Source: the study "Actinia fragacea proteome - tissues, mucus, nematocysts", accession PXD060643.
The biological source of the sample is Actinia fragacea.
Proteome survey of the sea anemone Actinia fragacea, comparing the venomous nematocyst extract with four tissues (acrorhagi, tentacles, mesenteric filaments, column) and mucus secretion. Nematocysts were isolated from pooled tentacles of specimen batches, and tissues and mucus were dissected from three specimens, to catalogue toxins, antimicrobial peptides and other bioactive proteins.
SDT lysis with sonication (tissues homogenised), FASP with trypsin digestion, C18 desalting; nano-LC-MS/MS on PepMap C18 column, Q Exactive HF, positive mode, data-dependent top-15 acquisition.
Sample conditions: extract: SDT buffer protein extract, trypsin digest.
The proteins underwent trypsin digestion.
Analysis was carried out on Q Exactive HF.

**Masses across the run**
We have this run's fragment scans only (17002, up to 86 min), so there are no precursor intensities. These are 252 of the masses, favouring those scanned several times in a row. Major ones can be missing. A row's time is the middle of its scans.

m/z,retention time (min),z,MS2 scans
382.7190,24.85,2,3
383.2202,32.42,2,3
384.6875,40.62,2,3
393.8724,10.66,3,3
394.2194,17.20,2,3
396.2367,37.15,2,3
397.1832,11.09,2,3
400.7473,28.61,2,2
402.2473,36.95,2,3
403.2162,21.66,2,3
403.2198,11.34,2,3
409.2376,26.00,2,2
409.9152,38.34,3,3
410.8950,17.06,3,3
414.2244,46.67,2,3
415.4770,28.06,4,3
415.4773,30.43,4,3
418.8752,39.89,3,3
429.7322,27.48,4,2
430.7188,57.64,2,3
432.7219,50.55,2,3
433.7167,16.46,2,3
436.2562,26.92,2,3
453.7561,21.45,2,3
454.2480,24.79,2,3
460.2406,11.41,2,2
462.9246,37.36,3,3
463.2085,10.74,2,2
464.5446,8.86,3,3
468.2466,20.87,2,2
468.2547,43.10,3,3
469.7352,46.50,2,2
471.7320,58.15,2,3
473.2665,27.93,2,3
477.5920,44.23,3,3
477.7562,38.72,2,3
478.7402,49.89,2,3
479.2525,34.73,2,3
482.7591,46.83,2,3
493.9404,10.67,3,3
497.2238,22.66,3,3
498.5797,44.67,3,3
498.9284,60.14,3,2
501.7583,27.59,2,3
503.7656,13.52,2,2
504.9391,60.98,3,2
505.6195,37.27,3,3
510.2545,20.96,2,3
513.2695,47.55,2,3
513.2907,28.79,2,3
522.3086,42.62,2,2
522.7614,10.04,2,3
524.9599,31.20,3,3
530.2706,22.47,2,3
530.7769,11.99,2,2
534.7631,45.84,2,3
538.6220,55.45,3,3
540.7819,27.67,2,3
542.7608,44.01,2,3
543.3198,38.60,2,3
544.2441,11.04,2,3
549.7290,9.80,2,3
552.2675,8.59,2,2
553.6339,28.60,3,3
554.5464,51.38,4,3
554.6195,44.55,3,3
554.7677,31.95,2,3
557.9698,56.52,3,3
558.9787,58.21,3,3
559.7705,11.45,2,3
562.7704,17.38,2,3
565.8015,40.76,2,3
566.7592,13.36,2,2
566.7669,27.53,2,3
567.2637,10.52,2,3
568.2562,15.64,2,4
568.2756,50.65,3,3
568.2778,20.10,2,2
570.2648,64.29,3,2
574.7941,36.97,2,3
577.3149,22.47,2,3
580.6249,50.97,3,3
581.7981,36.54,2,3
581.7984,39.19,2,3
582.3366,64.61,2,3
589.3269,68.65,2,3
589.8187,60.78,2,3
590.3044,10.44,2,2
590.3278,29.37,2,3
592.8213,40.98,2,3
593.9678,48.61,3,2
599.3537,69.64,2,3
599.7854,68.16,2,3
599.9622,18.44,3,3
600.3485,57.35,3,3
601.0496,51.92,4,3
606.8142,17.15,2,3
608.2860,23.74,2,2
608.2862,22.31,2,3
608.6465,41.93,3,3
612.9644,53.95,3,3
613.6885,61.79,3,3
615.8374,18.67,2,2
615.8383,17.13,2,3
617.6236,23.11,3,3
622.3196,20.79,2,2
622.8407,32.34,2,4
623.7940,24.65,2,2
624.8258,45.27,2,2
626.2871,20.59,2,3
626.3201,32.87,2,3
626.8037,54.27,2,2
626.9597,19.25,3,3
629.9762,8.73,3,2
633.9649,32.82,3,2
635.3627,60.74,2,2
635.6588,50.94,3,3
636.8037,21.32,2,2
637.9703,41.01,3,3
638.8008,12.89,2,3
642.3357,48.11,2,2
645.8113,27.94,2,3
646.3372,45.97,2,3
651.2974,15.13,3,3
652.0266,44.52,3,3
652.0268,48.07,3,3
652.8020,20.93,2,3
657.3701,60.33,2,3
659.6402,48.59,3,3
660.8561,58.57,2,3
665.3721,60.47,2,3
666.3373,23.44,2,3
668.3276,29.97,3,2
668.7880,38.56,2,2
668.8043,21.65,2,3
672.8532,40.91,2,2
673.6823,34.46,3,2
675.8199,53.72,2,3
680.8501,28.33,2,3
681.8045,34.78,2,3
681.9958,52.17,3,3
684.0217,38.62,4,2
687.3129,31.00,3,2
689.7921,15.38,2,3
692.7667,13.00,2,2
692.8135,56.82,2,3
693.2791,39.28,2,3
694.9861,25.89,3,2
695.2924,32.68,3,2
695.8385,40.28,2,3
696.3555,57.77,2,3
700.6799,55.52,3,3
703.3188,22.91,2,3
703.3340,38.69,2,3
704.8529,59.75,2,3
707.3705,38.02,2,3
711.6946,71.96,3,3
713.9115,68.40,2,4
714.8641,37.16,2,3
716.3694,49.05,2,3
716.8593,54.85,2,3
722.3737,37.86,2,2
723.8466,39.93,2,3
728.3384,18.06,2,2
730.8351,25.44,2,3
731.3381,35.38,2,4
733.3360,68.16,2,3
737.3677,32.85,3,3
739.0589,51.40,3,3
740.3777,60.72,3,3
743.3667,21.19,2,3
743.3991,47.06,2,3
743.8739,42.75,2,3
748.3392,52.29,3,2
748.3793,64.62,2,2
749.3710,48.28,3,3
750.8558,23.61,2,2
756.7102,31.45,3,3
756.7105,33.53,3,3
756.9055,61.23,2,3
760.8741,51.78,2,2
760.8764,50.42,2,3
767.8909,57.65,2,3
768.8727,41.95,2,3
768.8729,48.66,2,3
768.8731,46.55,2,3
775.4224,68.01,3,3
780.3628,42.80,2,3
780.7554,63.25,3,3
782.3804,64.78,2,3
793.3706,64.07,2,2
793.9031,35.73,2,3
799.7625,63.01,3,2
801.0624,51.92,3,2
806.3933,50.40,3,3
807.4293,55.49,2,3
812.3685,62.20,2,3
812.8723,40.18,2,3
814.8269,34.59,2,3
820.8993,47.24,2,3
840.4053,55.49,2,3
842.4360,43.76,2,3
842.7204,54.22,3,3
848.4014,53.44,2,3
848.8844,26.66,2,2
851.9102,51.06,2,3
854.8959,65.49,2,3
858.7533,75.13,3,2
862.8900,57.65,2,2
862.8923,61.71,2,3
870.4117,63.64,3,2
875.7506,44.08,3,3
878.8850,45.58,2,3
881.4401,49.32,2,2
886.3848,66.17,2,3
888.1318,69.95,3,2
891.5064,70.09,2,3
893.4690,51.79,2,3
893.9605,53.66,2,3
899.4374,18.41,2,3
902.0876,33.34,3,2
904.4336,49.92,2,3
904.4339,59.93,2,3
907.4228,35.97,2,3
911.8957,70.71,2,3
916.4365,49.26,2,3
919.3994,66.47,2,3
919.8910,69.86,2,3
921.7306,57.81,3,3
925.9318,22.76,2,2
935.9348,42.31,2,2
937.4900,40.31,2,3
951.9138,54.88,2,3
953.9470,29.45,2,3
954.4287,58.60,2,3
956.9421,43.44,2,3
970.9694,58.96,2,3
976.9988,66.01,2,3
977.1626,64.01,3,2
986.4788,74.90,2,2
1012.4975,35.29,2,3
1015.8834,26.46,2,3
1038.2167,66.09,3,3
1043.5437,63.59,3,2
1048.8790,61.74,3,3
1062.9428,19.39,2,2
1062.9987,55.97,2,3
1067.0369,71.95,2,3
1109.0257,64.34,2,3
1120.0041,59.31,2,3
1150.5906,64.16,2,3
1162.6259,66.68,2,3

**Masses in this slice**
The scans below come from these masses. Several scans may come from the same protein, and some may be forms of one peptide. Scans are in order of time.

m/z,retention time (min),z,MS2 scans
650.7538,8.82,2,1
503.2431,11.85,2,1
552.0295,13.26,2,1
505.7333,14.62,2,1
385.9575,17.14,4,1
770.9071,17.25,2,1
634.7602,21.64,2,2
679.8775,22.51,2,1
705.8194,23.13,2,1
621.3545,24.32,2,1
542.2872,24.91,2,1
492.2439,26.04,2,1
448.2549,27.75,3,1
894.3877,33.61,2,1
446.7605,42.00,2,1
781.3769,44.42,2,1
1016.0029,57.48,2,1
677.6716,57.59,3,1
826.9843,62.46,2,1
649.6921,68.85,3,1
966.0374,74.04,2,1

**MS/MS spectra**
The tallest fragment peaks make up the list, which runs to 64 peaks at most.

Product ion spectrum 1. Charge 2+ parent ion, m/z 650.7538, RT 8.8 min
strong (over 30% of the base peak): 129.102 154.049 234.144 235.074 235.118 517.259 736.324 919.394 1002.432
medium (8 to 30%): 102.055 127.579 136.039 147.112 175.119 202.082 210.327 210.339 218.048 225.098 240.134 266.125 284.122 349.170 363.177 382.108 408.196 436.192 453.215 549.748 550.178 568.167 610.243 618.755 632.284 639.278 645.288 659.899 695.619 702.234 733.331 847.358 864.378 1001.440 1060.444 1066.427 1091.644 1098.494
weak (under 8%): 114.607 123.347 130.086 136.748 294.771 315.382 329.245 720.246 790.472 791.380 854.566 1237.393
Best hit: SM(+15.99)M(+15.99)GETDPADSK, 0.99
Protein: Nucleoside diphosphate kinase (LOC116296968, A0A6P8I8H1, Actinia tenebrosa)
Peaks accounted for: y1 = 147.112, y2 = 234.144, y3 = 349.170, y5 = 517.259, y6 = 632.284, y7 = 733.331, y9 = 919.394, y10 = 1066.427, b2 = 235.074, b3 = 382.108, b5 = 568.167, y1-H2O = 129.102, y1-NH3 = 130.086, y10-CH4SO = 1002.432, b7-CH4SO = 720.246, precursor-CH4SO++ = 618.755, internal DPA = 284.122, immonium E = 102.055

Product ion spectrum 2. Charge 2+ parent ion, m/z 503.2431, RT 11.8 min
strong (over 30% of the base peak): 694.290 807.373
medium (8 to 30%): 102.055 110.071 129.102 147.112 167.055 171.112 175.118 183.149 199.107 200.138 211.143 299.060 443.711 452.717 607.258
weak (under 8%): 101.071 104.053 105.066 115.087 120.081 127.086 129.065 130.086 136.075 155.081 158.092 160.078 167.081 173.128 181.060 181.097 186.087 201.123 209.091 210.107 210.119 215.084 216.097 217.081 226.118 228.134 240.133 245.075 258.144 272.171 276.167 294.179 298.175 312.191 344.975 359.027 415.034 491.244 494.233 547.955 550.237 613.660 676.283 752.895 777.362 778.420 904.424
Best hit: TPLSGC(+57.02)NTR, 0.99
Protein: ZP domain-containing protein-like (LOC116286478, A0A6P8H0E9, Actinia tenebrosa)
Peaks accounted for: y1 = 175.118, y2 = 276.167, y4 = 550.237, y5 = 607.258, y6 = 694.290, y7 = 807.373, y8 = 904.424, y8++ = 452.717, b2 = 199.107, b3 = 312.191, y1-NH3 = 158.092, y6-H2O = 676.283, y8-H2O++ = 443.711, b2-H2O = 181.097, b3-H2O = 294.179, a2 = 171.112, precursor-H2O++ = 494.233, internal LS-CO = 173.128, internal PL-CO = 183.149, internal LS = 201.123, internal PL = 211.143, internal NT = 216.097, internal LSG-H2O = 240.133, internal LSG = 258.144, internal PLS = 298.175

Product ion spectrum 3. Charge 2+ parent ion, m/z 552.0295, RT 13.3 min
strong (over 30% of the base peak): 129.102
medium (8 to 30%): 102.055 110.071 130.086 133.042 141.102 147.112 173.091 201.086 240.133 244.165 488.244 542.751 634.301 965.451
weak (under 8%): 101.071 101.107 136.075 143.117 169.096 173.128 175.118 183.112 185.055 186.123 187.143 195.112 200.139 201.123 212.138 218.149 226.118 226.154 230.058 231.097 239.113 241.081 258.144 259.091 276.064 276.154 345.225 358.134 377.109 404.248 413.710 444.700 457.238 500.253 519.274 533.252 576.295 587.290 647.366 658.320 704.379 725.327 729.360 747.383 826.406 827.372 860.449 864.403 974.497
Best hit: none found

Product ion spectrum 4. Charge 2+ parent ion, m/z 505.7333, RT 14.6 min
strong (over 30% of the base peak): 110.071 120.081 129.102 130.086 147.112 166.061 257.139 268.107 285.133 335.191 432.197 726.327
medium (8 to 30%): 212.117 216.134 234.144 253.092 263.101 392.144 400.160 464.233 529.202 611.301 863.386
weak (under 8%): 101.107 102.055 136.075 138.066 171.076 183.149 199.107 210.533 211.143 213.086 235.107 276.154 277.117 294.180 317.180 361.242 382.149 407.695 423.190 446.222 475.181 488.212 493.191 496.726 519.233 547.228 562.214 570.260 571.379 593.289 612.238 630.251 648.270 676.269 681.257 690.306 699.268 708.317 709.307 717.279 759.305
Best hit: FHDETAYK, 0.90
Protein: Stabilizer of axonemal microtubules 1-like (LOC116296715, A0A6P8I6I3, Actinia tenebrosa)
Peaks accounted for: y1 = 147.112, y5 = 611.301, y6 = 726.327, y7 = 863.386, y7++ = 432.197, b2 = 285.133, b3 = 400.160, b4 = 529.202, b5 = 630.251, y1-H2O = 129.102, y1-NH3 = 130.086, y5-H2O = 593.289, y6-H2O = 708.317, y6-NH3 = 709.307, y7-H2O++ = 423.190, b3-H2O = 382.149, b5-H2O = 612.238, a2 = 257.139, precursor-H2O++ = 496.726, internal AY = 235.107, internal HD = 253.092, immonium K = 101.107, immonium E = 102.055, immonium H = 110.071, immonium F = 120.081, immonium Y = 136.075

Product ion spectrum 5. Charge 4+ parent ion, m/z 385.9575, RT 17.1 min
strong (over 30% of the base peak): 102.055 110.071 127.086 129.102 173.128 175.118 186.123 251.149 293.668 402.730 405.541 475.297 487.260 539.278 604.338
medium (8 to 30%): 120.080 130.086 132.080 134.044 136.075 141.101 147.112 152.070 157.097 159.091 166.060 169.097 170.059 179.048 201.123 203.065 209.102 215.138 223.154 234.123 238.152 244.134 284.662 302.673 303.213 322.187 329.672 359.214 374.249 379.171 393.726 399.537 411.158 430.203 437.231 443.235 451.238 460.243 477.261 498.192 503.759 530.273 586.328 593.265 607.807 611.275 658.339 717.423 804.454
Best hit: NVLHASDSLETAKR, 0.99
Protein: Nucleoside diphosphate kinase (LOC116296968, A0A6P8I8H1, Actinia tenebrosa)
Peaks accounted for: y1 = 175.118, y2 = 303.213, y3 = 374.249, y4 = 475.297, y4++ = 238.152, y5 = 604.338, y5++ = 302.673, y6 = 717.423, y6++ = 359.214, y7 = 804.454, y7++ = 402.730, y8++ = 460.243, y9++ = 503.759, y10++ = 539.278, y11++ = 607.807, y11+++ = 405.541, y12+++ = 443.235, y5-H2O = 586.328, y5-H2O++ = 293.668, y7-H2O++ = 393.726, y8-H2O++ = 451.238, y10-H2O++ = 530.273, a2 = 186.123, internal SL-CO = 173.128, internal SL = 201.123, internal SD = 203.065, internal HA = 209.102, internal LH-CO = 223.154, internal LH = 251.149, internal LHA = 322.187, internal HASD = 411.158, immonium E = 102.055, immonium H = 110.071

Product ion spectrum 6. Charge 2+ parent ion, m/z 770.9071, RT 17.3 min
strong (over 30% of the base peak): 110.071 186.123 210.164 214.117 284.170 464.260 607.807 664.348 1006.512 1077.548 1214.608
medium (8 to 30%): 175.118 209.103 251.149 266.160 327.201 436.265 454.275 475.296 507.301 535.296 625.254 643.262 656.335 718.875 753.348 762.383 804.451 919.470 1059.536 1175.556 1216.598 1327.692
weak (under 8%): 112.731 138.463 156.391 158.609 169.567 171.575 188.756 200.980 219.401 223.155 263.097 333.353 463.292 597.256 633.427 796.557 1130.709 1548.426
Same neutral mass as scan 5, at another charge and at about the same time. Recurring here: scan 5's y1, y4, y7 and y11++.
Best hit: NVLHASDSLETAKR, 0.99
Protein: Nucleoside diphosphate kinase (LOC116296968, A0A6P8I8H1, Actinia tenebrosa)
Peaks accounted for: y1 = 175.118, y4 = 475.296, y7 = 804.451, y9 = 1006.512, y10 = 1077.548, y11 = 1214.608, y11++ = 607.807, y12 = 1327.692, y12++ = 664.348, b2 = 214.117, b3 = 327.201, b4 = 464.260, b5 = 535.296, y10-H2O = 1059.536, a2 = 186.123, a4 = 436.265, a5 = 507.301, internal HA = 209.103, internal LH-CO = 223.155, internal LH = 251.149, immonium H = 110.071

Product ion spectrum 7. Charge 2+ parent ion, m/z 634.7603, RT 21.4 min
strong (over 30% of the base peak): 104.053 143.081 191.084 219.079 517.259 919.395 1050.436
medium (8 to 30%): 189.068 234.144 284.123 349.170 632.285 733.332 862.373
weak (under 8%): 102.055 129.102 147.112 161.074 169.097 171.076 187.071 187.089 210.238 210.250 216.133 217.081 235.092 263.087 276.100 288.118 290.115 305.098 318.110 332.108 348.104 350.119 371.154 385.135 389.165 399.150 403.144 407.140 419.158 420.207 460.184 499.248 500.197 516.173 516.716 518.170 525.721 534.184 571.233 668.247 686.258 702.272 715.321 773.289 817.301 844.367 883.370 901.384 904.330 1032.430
Against scan 1, this peptide measures about 31.99 Da lighter. Shared peaks include scan 1's y1, y2, y3, y5, y6, y7 and y9. Moved by the same mass: scan 1's b3 to 350.119.
Best hit: SMMGETDPADSK, 0.99
Protein: Nucleoside diphosphate kinase (LOC116296968, A0A6P8I8H1, Actinia tenebrosa)
Peaks accounted for: y1 = 147.112, y2 = 234.144, y3 = 349.170, y4 = 420.207, y5 = 517.259, y6 = 632.285, y7 = 733.332, y8 = 862.373, y9 = 919.395, y10 = 1050.436, y10++ = 525.721, b2 = 219.079, b3 = 350.119, b4 = 407.140, y1-H2O = 129.102, y2-H2O = 216.133, y5-H2O = 499.248, y7-H2O = 715.321, y8-H2O = 844.367, y9-H2O = 901.384, y10-H2O = 1032.430, y10-H2O++ = 516.716, b3-H2O = 332.108, b5-H2O = 518.170, a2 = 191.084, internal MG-CO = 161.074, internal PA = 169.097, internal GE = 187.071, internal MG = 189.068, internal TD = 217.081, internal MM-CO = 235.092, internal MM = 263.087, internal DPA = 284.123, internal GET = 288.118, internal MGE = 318.110, internal PADS = 371.154, internal DPAD = 399.150, internal GETD = 403.144, internal MGET = 419.158, immonium E = 102.055, immonium M = 104.053

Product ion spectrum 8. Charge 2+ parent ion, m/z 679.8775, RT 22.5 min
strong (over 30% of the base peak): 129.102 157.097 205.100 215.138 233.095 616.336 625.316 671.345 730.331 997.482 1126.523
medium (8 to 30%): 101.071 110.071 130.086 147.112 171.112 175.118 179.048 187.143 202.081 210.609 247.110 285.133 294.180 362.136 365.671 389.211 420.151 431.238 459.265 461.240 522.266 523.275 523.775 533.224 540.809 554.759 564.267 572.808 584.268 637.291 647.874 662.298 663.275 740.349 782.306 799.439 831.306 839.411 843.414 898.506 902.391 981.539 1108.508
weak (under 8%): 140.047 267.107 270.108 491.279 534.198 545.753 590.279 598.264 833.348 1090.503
Best hit: TLVM(+15.99)VKPDGVQR, 0.99
Protein: Nucleoside diphosphate kinase (LOC116296968, A0A6P8I8H1, Actinia tenebrosa)
Peaks accounted for: y1 = 175.118, y4 = 459.265, y6 = 671.345, y7 = 799.439, y8 = 898.506, y9++ = 523.275, y10++ = 572.808, b2 = 215.138, b4 = 461.240, y9-CH4SO = 981.539, y9-CH4SO++ = 491.279, y10-CH4SO++ = 540.809, a2 = 187.143, precursor-CH4SO++ = 647.874, immonium Q = 101.071, y9++ isotope = 523.775

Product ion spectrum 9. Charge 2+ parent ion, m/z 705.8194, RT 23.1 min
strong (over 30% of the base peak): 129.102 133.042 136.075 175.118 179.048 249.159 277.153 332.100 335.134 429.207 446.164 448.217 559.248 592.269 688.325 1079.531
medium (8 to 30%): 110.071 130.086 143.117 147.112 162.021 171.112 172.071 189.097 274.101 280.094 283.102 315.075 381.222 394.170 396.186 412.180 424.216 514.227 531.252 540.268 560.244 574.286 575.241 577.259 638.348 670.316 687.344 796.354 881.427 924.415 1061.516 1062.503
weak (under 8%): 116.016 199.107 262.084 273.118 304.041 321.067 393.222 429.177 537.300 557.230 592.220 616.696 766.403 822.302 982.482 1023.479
Best hit: NGC(+57.02)PTDQTLNYK, 0.99
Protein: ZP domain-containing protein-like (LOC116286478, A0A6P8H0E9, Actinia tenebrosa)
Peaks accounted for: y1 = 147.112, y3 = 424.216, y4 = 537.300, y5 = 638.348, y6 = 766.403, y7 = 881.427, y8 = 982.482, y9 = 1079.531, y9++ = 540.268, b2 = 172.071, b3 = 332.100, y1-H2O = 129.102, y1-NH3 = 130.086, y9-H2O = 1061.516, y9-NH3 = 1062.503, b3-NH3 = 315.075, immonium C(cam) = 133.042, immonium Y = 136.075

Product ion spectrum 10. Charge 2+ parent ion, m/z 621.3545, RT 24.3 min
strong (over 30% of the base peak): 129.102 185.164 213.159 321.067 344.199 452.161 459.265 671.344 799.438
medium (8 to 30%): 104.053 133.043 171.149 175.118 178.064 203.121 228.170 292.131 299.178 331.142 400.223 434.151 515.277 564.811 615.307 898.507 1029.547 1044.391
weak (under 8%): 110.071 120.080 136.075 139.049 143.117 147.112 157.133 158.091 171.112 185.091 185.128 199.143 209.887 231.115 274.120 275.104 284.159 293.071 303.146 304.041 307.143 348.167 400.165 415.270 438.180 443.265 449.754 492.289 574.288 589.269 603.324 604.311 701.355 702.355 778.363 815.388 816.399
Against scan 8, the neutral mass is about 117.05 Da lighter. Shared peaks include scan 8's y1, y4, y6, y7 and y8. Moved by the same mass: that scan's b4 to 344.199 (b3 here).
Best hit: LVMVKPDGVQR, 0.99
Protein: Nucleoside diphosphate kinase (LOC116296968, A0A6P8I8H1, Actinia tenebrosa)
Peaks accounted for: y1 = 175.118, y4 = 459.265, y5 = 574.288, y6 = 671.344, y7 = 799.438, y7++ = 400.223, y8 = 898.507, y8++ = 449.754, y9 = 1029.547, y9++ = 515.277, y10++ = 564.811, b2 = 213.159, b3 = 344.199, b4 = 443.265, y1-NH3 = 158.091, a2 = 185.164, a4 = 415.270, internal VM-CO = 203.121, internal VK = 228.170, internal VM = 231.115, immonium M = 104.053

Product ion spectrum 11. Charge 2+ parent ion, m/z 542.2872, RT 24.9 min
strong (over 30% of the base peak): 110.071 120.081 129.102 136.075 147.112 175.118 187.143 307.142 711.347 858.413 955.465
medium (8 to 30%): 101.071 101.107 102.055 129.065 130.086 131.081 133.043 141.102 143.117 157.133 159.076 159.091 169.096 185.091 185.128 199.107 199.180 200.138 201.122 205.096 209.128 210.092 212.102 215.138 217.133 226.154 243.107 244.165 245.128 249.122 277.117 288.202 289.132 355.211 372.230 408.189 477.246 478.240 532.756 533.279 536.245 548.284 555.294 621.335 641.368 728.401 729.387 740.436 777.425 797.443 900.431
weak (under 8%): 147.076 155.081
Best hit: KPFYAGLC(+57.02)K, 0.99
Protein: Nucleoside diphosphate kinase (LOC116296968, A0A6P8I8H1, Actinia tenebrosa)
Peaks accounted for: y1 = 147.112, y2 = 307.142, y4 = 477.246, y5 = 548.284, y6 = 711.347, y7 = 858.413, y8 = 955.465, y8++ = 478.240, b2 = 226.154, b7 = 777.425, y1-H2O = 129.102, y1-NH3 = 130.086, y2-H2O = 289.132, b2-NH3 = 209.128, b3-H2O = 355.211, a1 = 101.107, precursor-H2O++ = 533.279, internal PFY = 408.189, internal PFYAG = 536.245, immonium F = 120.081, immonium C(cam) = 133.043, immonium Y = 136.075

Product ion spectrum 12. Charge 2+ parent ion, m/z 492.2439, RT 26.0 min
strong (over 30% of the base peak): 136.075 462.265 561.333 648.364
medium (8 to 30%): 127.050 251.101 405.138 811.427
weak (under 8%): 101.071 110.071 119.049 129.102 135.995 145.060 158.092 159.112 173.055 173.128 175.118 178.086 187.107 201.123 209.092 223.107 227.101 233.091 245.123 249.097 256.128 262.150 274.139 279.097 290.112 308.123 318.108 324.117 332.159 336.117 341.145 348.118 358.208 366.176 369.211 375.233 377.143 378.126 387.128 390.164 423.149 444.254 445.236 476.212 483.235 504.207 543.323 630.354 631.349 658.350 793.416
Best hit: GDYSVSISR, 0.99
Protein: Nucleoside diphosphate kinase (LOC116296968, A0A6P8I8H1, Actinia tenebrosa)
Peaks accounted for: y1 = 175.118, y2 = 262.150, y3 = 375.233, y4 = 462.265, y5 = 561.333, y6 = 648.364, y7 = 811.427, b2 = 173.055, b3 = 336.117, b4 = 423.149, y1-NH3 = 158.092, y2-NH3 = 245.123, y3-NH3 = 358.208, y4-H2O = 444.254, y4-NH3 = 445.236, y5-H2O = 543.323, y6-H2O = 630.354, y7-H2O = 793.416, b3-H2O = 318.108, b4-H2O = 405.138, b5-H2O = 504.207, a2 = 145.060, a3 = 308.123, precursor-H2O++ = 483.235, internal SV-CO = 159.112, internal SI-CO = 173.128, internal SV = 187.107, internal SI = 201.123, internal YS-CO = 223.107, internal YS-H2O = 233.091, internal YS = 251.101, internal SVS-H2O = 256.128, internal SVS = 274.139, internal DY = 279.097, immonium Y = 136.075

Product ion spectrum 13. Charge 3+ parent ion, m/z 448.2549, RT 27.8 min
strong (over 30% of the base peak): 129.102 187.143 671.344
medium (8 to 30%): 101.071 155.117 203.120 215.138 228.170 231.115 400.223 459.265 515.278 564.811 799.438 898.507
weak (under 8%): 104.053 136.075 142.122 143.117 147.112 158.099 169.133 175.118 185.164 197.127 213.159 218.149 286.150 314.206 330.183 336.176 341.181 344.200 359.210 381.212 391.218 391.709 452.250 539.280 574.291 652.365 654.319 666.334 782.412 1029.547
Against scan 8, the neutral mass is about 16.00 Da lighter. Recurring here: scan 8's b2, y1, y4, y6, y7 and y8. Shifted by that mass, divided by the ion's charge: scan 8's y9++ to 515.278, y10++ to 564.811.
Best hit: TLVMVKPDGVQR, 0.99
Protein: Nucleoside diphosphate kinase (LOC116296968, A0A6P8I8H1, Actinia tenebrosa)
Peaks accounted for: y1 = 175.118, y4 = 459.265, y5 = 574.291, y6 = 671.344, y6++ = 336.176, y7 = 799.438, y7++ = 400.223, y8 = 898.507, y9 = 1029.547, y9++ = 515.278, y10++ = 564.811, b2 = 215.138, b3 = 314.206, y2-NH3 = 286.150, y6-NH3 = 654.319, y7-NH3 = 782.412, y7-H2O++ = 391.218, y7-NH3++ = 391.709, b2-H2O = 197.127, a2 = 187.143, internal LV-CO = 185.164, internal VM-CO = 203.120, internal LV = 213.159, internal VK = 228.170, internal VM = 231.115, internal VMV = 330.183, internal KPD = 341.181, internal LVM = 344.200, internal MVK = 359.210, immonium Q = 101.071, immonium M = 104.053

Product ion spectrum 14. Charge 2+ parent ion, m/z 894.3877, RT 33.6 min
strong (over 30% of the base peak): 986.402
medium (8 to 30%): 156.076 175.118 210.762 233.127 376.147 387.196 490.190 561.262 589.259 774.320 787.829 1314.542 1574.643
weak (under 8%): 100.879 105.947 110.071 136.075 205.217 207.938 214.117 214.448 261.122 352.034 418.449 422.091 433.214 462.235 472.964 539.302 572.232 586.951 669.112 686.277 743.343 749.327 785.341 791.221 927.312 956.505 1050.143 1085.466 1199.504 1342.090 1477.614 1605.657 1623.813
Best hit: VNPYDNVPDEEEPDR, 0.99
Protein: ARF GTPase-activating protein GIT2-like (LOC116297786, A0A6P8I2B2, Actinia tenebrosa)
Peaks accounted for: y1 = 175.118, y3 = 387.196, y6 = 774.320, y8 = 986.402, y9 = 1085.466, y10 = 1199.504, y11 = 1314.542, y12 = 1477.614, y13 = 1574.643, y13++ = 787.829, b2 = 214.117, b5 = 589.259, b5-NH3 = 572.232, b6-NH3 = 686.277, b7-NH3 = 785.341, a5 = 561.262, internal PY-CO = 233.127, internal PY = 261.122, internal PYD = 376.147, internal NPYD = 490.190, immonium Y = 136.075

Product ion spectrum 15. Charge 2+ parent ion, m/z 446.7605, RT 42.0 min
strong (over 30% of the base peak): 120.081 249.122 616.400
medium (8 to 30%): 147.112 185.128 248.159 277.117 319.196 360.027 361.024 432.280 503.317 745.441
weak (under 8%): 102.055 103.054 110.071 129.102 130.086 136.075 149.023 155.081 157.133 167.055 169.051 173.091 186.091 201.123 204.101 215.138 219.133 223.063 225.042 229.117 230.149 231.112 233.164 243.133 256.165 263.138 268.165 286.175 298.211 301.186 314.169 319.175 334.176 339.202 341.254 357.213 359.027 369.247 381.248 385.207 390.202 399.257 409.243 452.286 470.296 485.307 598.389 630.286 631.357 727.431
Best hit: FELAIATK, 0.99
Protein: Proteasome subunit beta (LOC116306406, A0A6P8J431, Actinia tenebrosa)
Peaks accounted for: y1 = 147.112, y2 = 248.159, y3 = 319.196, y4 = 432.280, y5 = 503.317, y6 = 616.400, y7 = 745.441, b2 = 277.117, b3 = 390.202, y1-H2O = 129.102, y1-NH3 = 130.086, y2-H2O = 230.149, y3-H2O = 301.186, y5-H2O = 485.307, y6-H2O = 598.389, y7-H2O = 727.431, a2 = 249.122, internal AT-H2O = 155.081, internal LA-CO = 157.133, internal AT = 173.091, internal LA = 185.128, internal EL-CO = 215.138, internal EL = 243.133, internal AIA = 256.165, internal IAT-H2O = 268.165, internal IAT = 286.175, internal LAI = 298.211, internal ELA = 314.169, internal AIAT = 357.213, internal LAIA = 369.247, immonium E = 102.055, immonium F = 120.081

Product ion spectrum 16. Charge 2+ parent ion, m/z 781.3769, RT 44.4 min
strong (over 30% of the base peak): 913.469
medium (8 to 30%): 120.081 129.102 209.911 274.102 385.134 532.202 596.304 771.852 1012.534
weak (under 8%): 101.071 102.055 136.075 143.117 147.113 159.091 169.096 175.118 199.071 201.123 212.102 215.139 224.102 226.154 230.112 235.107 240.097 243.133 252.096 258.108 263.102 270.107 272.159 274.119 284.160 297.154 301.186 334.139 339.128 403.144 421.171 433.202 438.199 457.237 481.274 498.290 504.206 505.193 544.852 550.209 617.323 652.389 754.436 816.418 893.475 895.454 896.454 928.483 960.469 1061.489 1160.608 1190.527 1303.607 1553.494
Best hit: ESADFVPAQALDGNK, 0.99
Protein: Uncharacterized protein LOC116290199 (LOC116290199, A0A6P8HK43, Actinia tenebrosa)
Peaks accounted for: y1 = 147.113, y4 = 433.202, y6 = 617.323, y8 = 816.418, y9 = 913.469, y9++ = 457.237, y10 = 1012.534, b4 = 403.144, b5 = 550.209, y1-H2O = 129.102, y9-H2O = 895.454, y9-NH3 = 896.454, b2-H2O = 199.071, b3-H2O = 270.107, b4-H2O = 385.134, b5-H2O = 532.202, a1 = 102.055, internal PA = 169.096, internal DF-CO = 235.107, internal DF = 263.102, internal SAD = 274.102, internal PAQ = 297.154, internal ADF = 334.139, internal SADF = 421.171, internal PAQAL = 481.274, internal PAQALD = 596.304, immonium Q = 101.071, immonium F = 120.081

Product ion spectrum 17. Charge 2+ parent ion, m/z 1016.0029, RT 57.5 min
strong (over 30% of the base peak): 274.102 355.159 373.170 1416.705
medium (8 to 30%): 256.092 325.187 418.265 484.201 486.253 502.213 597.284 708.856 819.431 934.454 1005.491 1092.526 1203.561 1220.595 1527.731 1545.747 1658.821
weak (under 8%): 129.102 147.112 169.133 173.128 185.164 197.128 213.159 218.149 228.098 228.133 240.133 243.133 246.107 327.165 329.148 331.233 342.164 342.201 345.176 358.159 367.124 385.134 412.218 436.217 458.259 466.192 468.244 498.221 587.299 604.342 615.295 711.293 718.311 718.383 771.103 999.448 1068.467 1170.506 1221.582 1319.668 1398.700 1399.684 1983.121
Best hit: DGTVIEPVQSADTNWSIAK, 0.99
Protein: Proteasome subunit beta (LOC116306406, A0A6P8J431, Actinia tenebrosa)
Peaks accounted for: y1 = 147.112, y2 = 218.149, y3 = 331.233, y4 = 418.265, y5 = 604.342, y6 = 718.383, y7 = 819.431, y8 = 934.454, y9 = 1005.491, y10 = 1092.526, y11 = 1220.595, y13 = 1416.705, y13++ = 708.856, y14 = 1545.747, y15 = 1658.821, b3 = 274.102, b4 = 373.170, b5 = 486.253, b6 = 615.295, y1-H2O = 129.102, y11-NH3 = 1203.561, y13-H2O = 1398.700, y13-NH3 = 1399.684, y14-H2O = 1527.731, b3-H2O = 256.092, b4-H2O = 355.159, b5-H2O = 468.244, b6-H2O = 597.284, a3 = 246.107, a4 = 345.176, a5 = 458.259, a6 = 587.299, internal PV-CO = 169.133, internal VI-CO = 185.164, internal PV = 197.128, internal VI = 213.159, internal VQ = 228.133, internal IE = 243.133, internal PVQ = 325.187, internal VIE = 342.201, internal PVQS = 412.218

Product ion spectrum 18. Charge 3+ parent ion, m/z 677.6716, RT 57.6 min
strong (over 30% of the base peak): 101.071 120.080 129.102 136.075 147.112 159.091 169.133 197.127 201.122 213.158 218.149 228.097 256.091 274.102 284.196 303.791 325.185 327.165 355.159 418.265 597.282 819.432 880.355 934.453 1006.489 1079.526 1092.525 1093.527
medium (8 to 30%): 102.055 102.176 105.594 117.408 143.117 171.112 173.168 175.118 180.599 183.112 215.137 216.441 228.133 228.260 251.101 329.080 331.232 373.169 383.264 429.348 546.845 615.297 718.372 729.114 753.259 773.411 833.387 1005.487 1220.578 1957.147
Same neutral mass as scan 17, at another charge and at about the same time. The peaks in common include scan 17's y3, y4, y6, y7, y8, y9, y10 and y11.
Best hit: DGTVIEPVQSADTNWSIAK, 0.99
Protein: Proteasome subunit beta (LOC116306406, A0A6P8J431, Actinia tenebrosa)
Peaks accounted for: y1 = 147.112, y2 = 218.149, y3 = 331.232, y4 = 418.265, y6 = 718.372, y7 = 819.432, y8 = 934.453, y9 = 1005.487, y10 = 1092.525, y11 = 1220.578, b3 = 274.102, b4 = 373.169, b6 = 615.297, y1-H2O = 129.102, y2-NH3 = 201.122, b3-H2O = 256.091, b4-H2O = 355.159, b6-H2O = 597.282, b11-H2O = 1079.526, internal PVQ = 325.185, immonium Q = 101.071, immonium E = 102.055, immonium W = 159.091, y10 isotope = 1093.527

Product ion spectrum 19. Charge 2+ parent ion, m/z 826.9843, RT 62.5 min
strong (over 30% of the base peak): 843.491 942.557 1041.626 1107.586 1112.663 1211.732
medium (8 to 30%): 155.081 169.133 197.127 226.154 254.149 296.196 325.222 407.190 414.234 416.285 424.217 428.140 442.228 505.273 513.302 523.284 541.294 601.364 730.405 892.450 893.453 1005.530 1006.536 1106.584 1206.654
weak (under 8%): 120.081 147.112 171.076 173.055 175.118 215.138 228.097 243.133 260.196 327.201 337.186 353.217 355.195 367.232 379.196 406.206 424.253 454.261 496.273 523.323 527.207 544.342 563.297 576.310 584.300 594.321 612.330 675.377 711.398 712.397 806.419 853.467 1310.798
Best hit: STGPVVAVVLEGQGVIK, 0.99
Protein: Nucleoside diphosphate kinase (LOC116296968, A0A6P8I8H1, Actinia tenebrosa)
Peaks accounted for: y1 = 147.112, y2 = 260.196, y4 = 416.285, y5 = 544.342, y6 = 601.364, y7 = 730.405, y8 = 843.491, y9 = 942.557, y10 = 1041.626, y11 = 1112.663, y12 = 1211.732, y13 = 1310.798, b5 = 442.228, b6 = 541.294, b7 = 612.330, b8 = 711.398, y7-H2O = 712.397, b2-H2O = 171.076, b3-H2O = 228.097, b5-H2O = 424.217, b6-H2O = 523.284, b7-H2O = 594.321, a5 = 414.234, a6 = 513.302, internal GP = 155.081, internal PV-CO = 169.133, internal PV = 197.127, internal LE-CO = 215.138, internal LE = 243.133, internal GPV = 254.149, internal PVV = 296.196, internal GPVV = 353.217, internal TGPV = 355.195, internal PVVA = 367.232

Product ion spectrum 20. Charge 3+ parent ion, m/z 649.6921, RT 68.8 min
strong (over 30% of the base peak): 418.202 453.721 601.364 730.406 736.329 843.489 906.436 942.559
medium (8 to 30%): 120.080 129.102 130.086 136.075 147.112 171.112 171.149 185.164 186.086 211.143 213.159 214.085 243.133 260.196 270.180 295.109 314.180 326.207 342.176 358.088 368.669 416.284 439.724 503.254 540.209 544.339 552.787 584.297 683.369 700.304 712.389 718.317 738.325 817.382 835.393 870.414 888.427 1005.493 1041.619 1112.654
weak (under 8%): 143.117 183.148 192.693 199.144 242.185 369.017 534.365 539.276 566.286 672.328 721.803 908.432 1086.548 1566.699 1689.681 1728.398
Against scan 19, the neutral mass is about 294.10 Da heavier. Recurring here: scan 19's y4, y5, y6, y7, y8, y9, y10 and y11. Shifted by that mass: scan 19's b5 to 736.329 (b7 here), b6 to 835.393 (b8 here), b7 to 906.436 (b9 here), b8 to 1005.493 (b10 here).
Best hit: FM(+15.99)STGPVVAVVLEGQGVIK, 0.99
Protein: Nucleoside diphosphate kinase (LOC116296968, A0A6P8I8H1, Actinia tenebrosa)
Peaks accounted for: y1 = 147.112, y2 = 260.196, y4 = 416.284, y5 = 544.339, y6 = 601.364, y7 = 730.406, y8 = 843.489, y9 = 942.559, y10 = 1041.619, y11 = 1112.654, b2 = 295.109, b5 = 540.209, b7 = 736.329, b8 = 835.393, b9 = 906.436, b10 = 1005.493, y1-H2O = 129.102, y1-NH3 = 130.086, y2-H2O = 242.185, y7-H2O = 712.389, b7-CH4SO = 672.328, b7-H2O = 718.317, b8-H2O = 817.382, b9-H2O = 888.427, b11-H2O = 1086.548, internal VA-CO = 143.117, internal VA = 171.112, internal VV-CO = 171.149, internal VL-CO = 185.164, internal GQ = 186.086, internal VV = 199.144, internal VL = 213.159, internal LE = 243.133, internal VVA = 270.180, internal GQGV = 342.176, immonium F = 120.080

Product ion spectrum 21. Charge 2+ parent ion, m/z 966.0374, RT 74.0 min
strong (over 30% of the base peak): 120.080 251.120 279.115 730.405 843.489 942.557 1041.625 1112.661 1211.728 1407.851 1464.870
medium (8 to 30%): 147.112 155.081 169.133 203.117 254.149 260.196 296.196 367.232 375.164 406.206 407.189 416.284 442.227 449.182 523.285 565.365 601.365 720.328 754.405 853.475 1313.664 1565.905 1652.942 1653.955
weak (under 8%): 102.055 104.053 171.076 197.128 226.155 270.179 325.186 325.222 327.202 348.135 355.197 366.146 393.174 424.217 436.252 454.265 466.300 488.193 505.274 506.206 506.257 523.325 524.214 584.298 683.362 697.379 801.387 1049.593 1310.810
Compared with scan 20, the neutral mass is about 15.99 Da lighter. Recurring here: scan 20's y2, y4, y6, y7, y8, y9, y10 and y11. Moved by the same mass: scan 20's b2 to 279.115, b5 to 524.214, b7 to 720.328.
Best hit: FMSTGPVVAVVLEGQGVIK, 0.99
Protein: Nucleoside diphosphate kinase (LOC116296968, A0A6P8I8H1, Actinia tenebrosa)
Peaks accounted for: y1 = 147.112, y2 = 260.196, y4 = 416.284, y6 = 601.365, y7 = 730.405, y8 = 843.489, y9 = 942.557, y10 = 1041.625, y11 = 1112.661, y12 = 1211.728, y14 = 1407.851, y15 = 1464.870, y16 = 1565.905, y17 = 1652.942, b2 = 279.115, b3 = 366.146, b5 = 524.214, b7 = 720.328, b3-H2O = 348.135, b4-H2O = 449.182, b5-H2O = 506.206, b8-H2O = 801.387, a2 = 251.120, internal GP = 155.081, internal PV-CO = 169.133, internal PV = 197.128, internal GPV = 254.149, internal VVA = 270.179, internal PVV = 296.196, internal TGPV = 355.197, internal PVVA = 367.232, internal PVVAV = 466.300, internal PVVAVV = 565.365, immonium E = 102.055, immonium M = 104.053, immonium F = 120.080, y17 isotope = 1653.955

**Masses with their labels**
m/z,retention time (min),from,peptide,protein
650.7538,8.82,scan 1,SM(+15.99)M(+15.99)GETDPADSK,Nucleoside diphosphate kinase (A0A6P8I8H1)
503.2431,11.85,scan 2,TPLSGC(+57.02)NTR,ZP domain-containing protein-like (A0A6P8H0E9)
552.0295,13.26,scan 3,not assigned,-
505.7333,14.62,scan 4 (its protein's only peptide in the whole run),FHDETAYK,Stabilizer of axonemal microtubules 1-like (A0A6P8I6I3) (rests on one peptide)
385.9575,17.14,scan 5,NVLHASDSLETAKR,Nucleoside diphosphate kinase (A0A6P8I8H1)
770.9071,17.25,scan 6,NVLHASDSLETAKR,Nucleoside diphosphate kinase (A0A6P8I8H1)
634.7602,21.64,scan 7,SMMGETDPADSK,Nucleoside diphosphate kinase (A0A6P8I8H1)
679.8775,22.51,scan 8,TLVM(+15.99)VKPDGVQR,Nucleoside diphosphate kinase (A0A6P8I8H1)
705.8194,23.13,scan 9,NGC(+57.02)PTDQTLNYK,ZP domain-containing protein-like (A0A6P8H0E9)
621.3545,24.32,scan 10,LVMVKPDGVQR,Nucleoside diphosphate kinase (A0A6P8I8H1)
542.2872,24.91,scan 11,KPFYAGLC(+57.02)K,Nucleoside diphosphate kinase (A0A6P8I8H1)
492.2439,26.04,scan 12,GDYSVSISR,Nucleoside diphosphate kinase (A0A6P8I8H1)
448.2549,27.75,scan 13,TLVMVKPDGVQR,Nucleoside diphosphate kinase (A0A6P8I8H1)
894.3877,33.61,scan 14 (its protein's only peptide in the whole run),VNPYDNVPDEEEPDR,ARF GTPase-activating protein GIT2-like (A0A6P8I2B2) (rests on one peptide)
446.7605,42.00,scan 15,FELAIATK,Proteasome subunit beta (A0A6P8J431)
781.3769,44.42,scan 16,ESADFVPAQALDGNK,Uncharacterized protein LOC116290199 (A0A6P8HK43)
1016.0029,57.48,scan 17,DGTVIEPVQSADTNWSIAK,Proteasome subunit beta (A0A6P8J431)
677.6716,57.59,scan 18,DGTVIEPVQSADTNWSIAK,Proteasome subunit beta (A0A6P8J431)
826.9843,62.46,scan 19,STGPVVAVVLEGQGVIK,Nucleoside diphosphate kinase (A0A6P8I8H1)
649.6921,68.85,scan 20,FM(+15.99)STGPVVAVVLEGQGVIK,Nucleoside diphosphate kinase (A0A6P8I8H1)
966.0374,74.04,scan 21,FMSTGPVVAVVLEGQGVIK,Nucleoside diphosphate kinase (A0A6P8I8H1)

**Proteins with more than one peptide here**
- Scans 1, 5, 6, 7, 8, 10, 11, 12, 13, 19, 20 and 21: 8 peptides of Nucleoside diphosphate kinase (LOC116296968, A0A6P8I8H1, Actinia tenebrosa). These scans cover residues 8-19, 59-86, 90-101 and 107-129 of its 151 residues.
- Scans 2 and 9: 2 peptides of ZP domain-containing protein-like (LOC116286478, A0A6P8H0E9, Actinia tenebrosa). These scans cover residues 80-88 and 223-234 of its 371 residues.
- Scans 15, 17 and 18: 2 peptides of Proteasome subunit beta (LOC116306406, A0A6P8J431, Actinia tenebrosa). These scans cover residues 230-256 of its 262 residues.